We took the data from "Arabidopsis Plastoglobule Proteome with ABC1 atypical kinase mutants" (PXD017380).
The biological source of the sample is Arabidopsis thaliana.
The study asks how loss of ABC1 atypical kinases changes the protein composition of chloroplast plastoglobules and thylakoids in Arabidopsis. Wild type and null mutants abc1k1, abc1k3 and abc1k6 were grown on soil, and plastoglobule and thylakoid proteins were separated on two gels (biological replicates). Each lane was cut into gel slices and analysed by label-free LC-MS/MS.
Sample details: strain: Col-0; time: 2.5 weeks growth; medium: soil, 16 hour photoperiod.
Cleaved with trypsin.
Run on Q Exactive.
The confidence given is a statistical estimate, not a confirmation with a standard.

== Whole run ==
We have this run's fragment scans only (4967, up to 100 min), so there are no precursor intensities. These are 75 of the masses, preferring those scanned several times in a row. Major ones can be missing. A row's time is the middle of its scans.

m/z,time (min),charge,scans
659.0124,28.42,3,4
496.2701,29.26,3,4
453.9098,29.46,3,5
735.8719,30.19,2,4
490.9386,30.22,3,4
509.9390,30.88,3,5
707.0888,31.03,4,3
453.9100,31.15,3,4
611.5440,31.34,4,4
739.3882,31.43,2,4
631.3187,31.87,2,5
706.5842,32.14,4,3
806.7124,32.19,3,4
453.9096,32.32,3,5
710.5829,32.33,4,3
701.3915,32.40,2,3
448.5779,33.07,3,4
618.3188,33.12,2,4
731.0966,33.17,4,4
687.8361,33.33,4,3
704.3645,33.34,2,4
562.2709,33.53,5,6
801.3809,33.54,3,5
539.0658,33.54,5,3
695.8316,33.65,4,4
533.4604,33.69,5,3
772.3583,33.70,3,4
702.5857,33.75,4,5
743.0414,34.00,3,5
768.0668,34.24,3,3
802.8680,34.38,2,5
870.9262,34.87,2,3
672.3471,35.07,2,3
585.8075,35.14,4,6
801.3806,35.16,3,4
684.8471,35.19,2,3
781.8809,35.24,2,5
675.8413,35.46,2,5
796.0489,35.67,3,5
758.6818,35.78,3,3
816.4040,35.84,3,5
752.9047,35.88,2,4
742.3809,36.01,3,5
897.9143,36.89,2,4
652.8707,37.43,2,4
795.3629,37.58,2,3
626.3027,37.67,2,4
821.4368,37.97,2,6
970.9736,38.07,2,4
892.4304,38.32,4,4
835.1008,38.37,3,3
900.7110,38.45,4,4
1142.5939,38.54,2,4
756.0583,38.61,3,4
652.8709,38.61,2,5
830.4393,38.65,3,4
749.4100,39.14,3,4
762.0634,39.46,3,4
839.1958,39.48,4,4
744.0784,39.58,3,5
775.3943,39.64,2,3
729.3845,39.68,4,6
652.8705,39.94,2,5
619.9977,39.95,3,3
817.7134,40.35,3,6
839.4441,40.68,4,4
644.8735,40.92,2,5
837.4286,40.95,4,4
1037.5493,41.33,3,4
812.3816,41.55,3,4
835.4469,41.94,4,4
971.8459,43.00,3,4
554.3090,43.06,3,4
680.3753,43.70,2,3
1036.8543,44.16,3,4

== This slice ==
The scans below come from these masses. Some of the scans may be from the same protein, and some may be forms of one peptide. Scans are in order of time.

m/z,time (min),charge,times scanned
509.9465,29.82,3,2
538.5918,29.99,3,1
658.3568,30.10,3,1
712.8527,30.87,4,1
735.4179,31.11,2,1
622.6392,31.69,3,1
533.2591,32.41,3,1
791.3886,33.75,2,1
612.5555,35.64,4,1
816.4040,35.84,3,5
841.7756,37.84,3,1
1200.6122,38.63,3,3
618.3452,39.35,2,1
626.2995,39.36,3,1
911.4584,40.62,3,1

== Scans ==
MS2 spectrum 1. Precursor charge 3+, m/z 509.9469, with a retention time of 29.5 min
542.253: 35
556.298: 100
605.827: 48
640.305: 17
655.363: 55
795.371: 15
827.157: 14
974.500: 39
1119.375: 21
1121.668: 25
Hits:
* AFVVHELK[+57.0215]DDLGK | doubtful
Ion assignments:
556.298	y9++
605.827	y10++
655.363	y11++
974.500	y8+

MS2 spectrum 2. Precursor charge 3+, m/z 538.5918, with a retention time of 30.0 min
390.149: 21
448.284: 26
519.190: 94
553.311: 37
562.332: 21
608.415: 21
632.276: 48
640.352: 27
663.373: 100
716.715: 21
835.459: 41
Hits:
* M[+15.9949]QNELM[+15.9949]TATNSLTK | fairly confident
Ion assignments:
390.149	b3+
448.284	y4+
519.190	b4+
632.276	b5+
663.373	y6+
835.459	y8+

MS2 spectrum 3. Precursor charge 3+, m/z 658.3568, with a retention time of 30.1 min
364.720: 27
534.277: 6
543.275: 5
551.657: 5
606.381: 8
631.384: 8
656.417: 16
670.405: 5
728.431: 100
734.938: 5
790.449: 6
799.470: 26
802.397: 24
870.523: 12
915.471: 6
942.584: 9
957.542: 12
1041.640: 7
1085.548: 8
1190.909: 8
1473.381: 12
Hits:
* SKLAEGTDITSAAPGVSLQK | fairly confident
Ion assignments:
364.720	y7++
543.275	b11-H2O++
631.384	y6+
728.431	y7+
799.470	y8+
802.397	b8+
957.542	y10+
1085.548	b11-H2O+

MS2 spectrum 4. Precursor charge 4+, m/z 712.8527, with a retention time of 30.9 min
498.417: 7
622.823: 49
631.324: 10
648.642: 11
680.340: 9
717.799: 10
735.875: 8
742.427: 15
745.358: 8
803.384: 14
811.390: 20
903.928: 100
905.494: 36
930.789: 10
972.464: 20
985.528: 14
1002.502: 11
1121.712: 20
Hits:
* RPFELVYHGQFDDSRPSSNSPVTGR | fairly confident
Ion assignments:
622.823	y12++
648.642	y18+++
680.340	y13++
742.427	b6+
745.358	b12++
811.390	y15++
903.928	y17++
905.494	b7+
972.464	y18++

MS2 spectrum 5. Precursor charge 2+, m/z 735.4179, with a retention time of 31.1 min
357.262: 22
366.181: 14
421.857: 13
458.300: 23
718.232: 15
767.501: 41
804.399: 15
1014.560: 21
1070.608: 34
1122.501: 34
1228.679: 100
Hits:
* IQGTSTDPVITPLK | fairly confident
Ion assignments:
458.300	y4+
767.501	y7+
1070.608	y10+
1228.679	y12+

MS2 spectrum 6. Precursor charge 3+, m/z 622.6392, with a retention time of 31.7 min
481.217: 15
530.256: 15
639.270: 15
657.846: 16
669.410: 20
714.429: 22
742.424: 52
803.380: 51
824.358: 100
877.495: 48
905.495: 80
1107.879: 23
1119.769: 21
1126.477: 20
Compared with scan 4, this peptide measures about 982.49 Da lighter. Shared peaks include scan 4's b6+ and b7+. Shifted by that mass, divided by the ion's charge: scan 4's y18++ to 481.217 (y8++ here).
Hits:
* RPFELVYHGQFDDSR | fairly confident
Ion assignments:
481.217	y8++
639.270	y5+
714.429	a6+
742.424	b6+
824.358	y7+
877.495	a7+
905.495	b7+

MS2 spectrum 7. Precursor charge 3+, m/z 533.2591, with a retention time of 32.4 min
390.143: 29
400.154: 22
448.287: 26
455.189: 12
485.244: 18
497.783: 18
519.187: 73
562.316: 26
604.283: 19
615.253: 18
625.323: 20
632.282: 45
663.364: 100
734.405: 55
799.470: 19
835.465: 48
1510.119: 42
Relative to scan 2, the neutral mass is about 16.00 Da lighter. Shared peaks include scan 2's b3+, b4+, b5+, y6+ and y8+.
Hits:
* M[+15.9949]QNELMTATNSLTK | confident
Ion assignments:
390.143	b3+
455.189	b4-CH4SO+
519.187	b4+
562.316	y5+
615.253	b5-NH3+
632.282	b5+
663.364	y6+
734.405	y7+
835.465	y8+

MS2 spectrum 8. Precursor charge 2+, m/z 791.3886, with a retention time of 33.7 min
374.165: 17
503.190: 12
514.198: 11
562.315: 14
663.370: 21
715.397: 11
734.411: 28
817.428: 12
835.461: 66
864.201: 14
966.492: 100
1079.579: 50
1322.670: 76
Relative to scan 7, the neutral mass is about 15.99 Da lighter. Shared peaks include that scan's y5+, y6+, y7+ and y8+. Shifted by that mass: scan 7's b4+ to 503.190.
Hits:
* MQNELMTATNSLTK | confident
Ion assignments:
503.190	b4+
562.315	y5+
663.370	y6+
734.411	y7+
817.428	y8-H2O+
835.461	y8+
966.492	y9+
1079.579	y10+
1322.670	y12+

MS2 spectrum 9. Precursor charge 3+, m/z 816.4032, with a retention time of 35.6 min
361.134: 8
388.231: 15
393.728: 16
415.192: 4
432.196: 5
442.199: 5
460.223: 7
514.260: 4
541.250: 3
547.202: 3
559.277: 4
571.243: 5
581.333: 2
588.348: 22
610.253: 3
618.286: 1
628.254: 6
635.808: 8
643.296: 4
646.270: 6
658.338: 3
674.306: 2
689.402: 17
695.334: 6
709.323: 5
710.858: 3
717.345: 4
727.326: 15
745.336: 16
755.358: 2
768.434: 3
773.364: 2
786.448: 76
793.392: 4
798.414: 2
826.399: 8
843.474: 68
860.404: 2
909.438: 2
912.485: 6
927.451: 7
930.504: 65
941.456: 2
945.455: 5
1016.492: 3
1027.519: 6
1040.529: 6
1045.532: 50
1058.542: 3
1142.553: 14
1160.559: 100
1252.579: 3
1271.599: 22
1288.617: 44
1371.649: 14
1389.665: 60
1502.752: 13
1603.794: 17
Hits:
* GTSDVEGVVTLTQDDSGPTTVNVR | confident
Ion assignments:
361.134	b4+
388.231	y3+
393.728	y7++
442.199	b5-H2O+
514.260	y10-H2O++
571.243	b6-H2O+
588.348	y5+
628.254	b7-H2O+
635.808	y12-H2O++
646.270	b7+
689.402	y6+
695.334	y13++
717.345	a8+
727.326	b8-H2O+
745.336	b8+
768.434	y7-H2O+
786.448	y7+
793.392	y15-H2O++
826.399	b9-H2O+
843.474	y8+
912.485	y9-H2O+
927.451	b10-H2O+
930.504	y9+
945.455	b10+
1027.519	y10-H2O+
1040.529	b11-H2O+
1045.532	y10+
1058.542	b11+
1142.553	y11-H2O+
1160.559	y11+
1271.599	y12-NH3+
1288.617	y12+
1371.649	y13-H2O+
1389.665	y13+
1502.752	y14+
1603.794	y15+

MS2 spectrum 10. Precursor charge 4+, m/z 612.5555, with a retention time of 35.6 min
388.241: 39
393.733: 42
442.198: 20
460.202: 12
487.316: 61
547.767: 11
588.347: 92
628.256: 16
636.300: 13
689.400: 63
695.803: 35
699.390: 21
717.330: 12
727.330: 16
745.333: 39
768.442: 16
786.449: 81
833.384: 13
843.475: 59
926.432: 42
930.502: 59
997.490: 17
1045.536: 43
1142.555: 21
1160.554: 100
Same neutral mass as scan 9, in a different charge state and at about the same time. The peaks in common include scan 9's y5+, y6+, y7+, y7++, y8+, y9+, y10+ and y11+.
Hits:
* GTSDVEGVVTLTQDDSGPTTVNVR | fairly confident
Ion assignments:
393.733	y7++
442.198	b5-H2O+
460.202	b5+
588.347	y5+
628.256	b7-H2O+
636.300	y12-NH3++
689.400	y6+
727.330	b8-H2O+
745.333	b8+
768.442	y7-H2O+
786.449	y7+
843.475	y8+
930.502	y9+
1045.536	y10+
1142.555	y11-H2O+
1160.554	y11+

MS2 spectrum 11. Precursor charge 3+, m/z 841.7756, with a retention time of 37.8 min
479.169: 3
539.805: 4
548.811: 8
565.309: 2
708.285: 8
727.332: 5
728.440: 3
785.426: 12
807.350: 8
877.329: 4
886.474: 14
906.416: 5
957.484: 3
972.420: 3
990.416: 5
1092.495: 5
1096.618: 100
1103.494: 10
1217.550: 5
Hits:
* ADGVAETTIVDNQIPLTGPNSVVGR | tentative
Ion assignments:
539.805	y11-H2O++
548.811	y11++
727.332	b8-H2O+
785.426	y8+
886.474	y9+
957.484	b10+
1096.618	y11+

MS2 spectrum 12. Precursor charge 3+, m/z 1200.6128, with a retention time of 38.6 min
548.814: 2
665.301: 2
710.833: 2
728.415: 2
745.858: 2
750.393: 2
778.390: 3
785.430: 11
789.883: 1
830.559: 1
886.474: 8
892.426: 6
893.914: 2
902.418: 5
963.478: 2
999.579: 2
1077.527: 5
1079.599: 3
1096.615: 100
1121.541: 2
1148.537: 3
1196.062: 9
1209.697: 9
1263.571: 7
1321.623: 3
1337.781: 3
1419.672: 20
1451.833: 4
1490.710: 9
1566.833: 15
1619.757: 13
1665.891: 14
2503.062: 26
Hits:
* HAGDLGNINANADGVAETTIVDNQIPLTGPNSVVGR | fairly confident
Ion assignments:
548.814	y11++
665.301	b7+
728.415	y7+
745.858	b16++
750.393	a8+
778.390	b8+
785.430	y8+
886.474	y9+
892.426	b9+
902.418	b19-H2O++
963.478	b10+
999.579	y10+
1077.527	b11+
1079.599	y11-NH3+
1096.615	y11+
1148.537	b12+
1196.062	b24++
1209.697	y12+
1263.571	b13+
1337.781	y13+
1419.672	b15+
1451.833	y14+
1490.710	b16+
1566.833	y15+
1619.757	b17+
1665.891	y16+

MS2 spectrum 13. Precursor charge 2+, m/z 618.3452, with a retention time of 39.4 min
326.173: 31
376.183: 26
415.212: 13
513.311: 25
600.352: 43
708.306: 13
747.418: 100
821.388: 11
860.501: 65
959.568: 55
Hits:
* FEVIFSPALGR | confident
Ion assignments:
376.183	b3+
513.311	y5+
600.352	y6+
747.418	y7+
860.501	y8+
959.568	y9+

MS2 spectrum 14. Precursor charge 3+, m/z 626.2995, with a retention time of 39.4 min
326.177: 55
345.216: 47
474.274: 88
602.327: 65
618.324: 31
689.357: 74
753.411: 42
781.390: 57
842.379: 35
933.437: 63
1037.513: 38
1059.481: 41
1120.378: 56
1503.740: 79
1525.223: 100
Hits:
* YPFPYLYDESQEVAR | fairly confident
Ion assignments:
474.274	y4+
602.327	y5+
689.357	y6+
781.390	b6+
933.437	y8+
1059.481	b8+

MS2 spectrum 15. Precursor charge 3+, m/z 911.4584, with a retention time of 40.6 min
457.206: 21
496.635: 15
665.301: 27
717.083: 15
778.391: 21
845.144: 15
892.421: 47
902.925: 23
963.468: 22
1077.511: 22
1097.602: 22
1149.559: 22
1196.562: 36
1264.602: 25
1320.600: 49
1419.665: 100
Relative to scan 12, this peptide measures about 867.46 Da lighter. The peaks in common include that scan's b7+, b8+, b9+, b10+, b11+ and b15+.
Hits:
* HAGDLGNINANADGVAETTIVDNQIPL | fairly confident
Ion assignments:
457.206	internal-VDNQ
665.301	b7+
778.391	b8+
892.421	b9+
963.468	b10+
1077.511	b11+
1320.600	b14+
1419.665	b15+

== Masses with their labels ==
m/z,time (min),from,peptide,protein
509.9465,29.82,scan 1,AFVVHELK[+57.0215]DDLGK (only a guess),"CSD2, if the peptide is right"
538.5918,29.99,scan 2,M[+15.9949]QNELM[+15.9949]TATNSLTK,"Dimethylallyl, adenosine tRNA methylthiotransferase (Q8VY70)"
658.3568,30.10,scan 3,SKLAEGTDITSAAPGVSLQK,PRXIIF
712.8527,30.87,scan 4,RPFELVYHGQFDDSRPSSNSPVTGR,Thioredoxin domain-containing protein (A0A178WFY6)
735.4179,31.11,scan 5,IQGTSTDPVITPLK,At5g50100
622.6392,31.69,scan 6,RPFELVYHGQFDDSR,Thioredoxin domain-containing protein (A0A178WFY6)
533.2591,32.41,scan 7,M[+15.9949]QNELMTATNSLTK,"Dimethylallyl, adenosine tRNA methylthiotransferase (Q8VY70)"
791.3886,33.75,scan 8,MQNELMTATNSLTK,"Dimethylallyl, adenosine tRNA methylthiotransferase (Q8VY70)"
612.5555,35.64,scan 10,GTSDVEGVVTLTQDDSGPTTVNVR,CSD2
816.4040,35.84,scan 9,GTSDVEGVVTLTQDDSGPTTVNVR,CSD2
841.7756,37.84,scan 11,ADGVAETTIVDNQIPLTGPNSVVGR (uncertain),"CSD2, if the peptide is right"
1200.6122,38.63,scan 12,HAGDLGNINANADGVAETTIVDNQIPLTGPNSVVGR,CSD2
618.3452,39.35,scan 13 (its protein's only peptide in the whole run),FEVIFSPALGR,At2g33255 (rests on one peptide)
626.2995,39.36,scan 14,YPFPYLYDESQEVAR,Thioredoxin domain-containing protein (A0A178WFY6)
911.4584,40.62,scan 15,HAGDLGNINANADGVAETTIVDNQIPL,CSD2

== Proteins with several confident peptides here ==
- Scans 4, 6 and 14: 3 peptides of Thioredoxin domain-containing protein (AXX17_At1g22400, A0A178WFY6). These scans cover residues 160-174 and 193-217 of its 271 residues.
- Scans 9, 10, 12 and 15: 3 peptides of Superoxide dismutase [Cu-Zn] 2, chloroplastic (CSD2, O78310). These scans cover residues 73-96 and 142-177 of its 216 residues. Scans 1 and 11 may belong here too.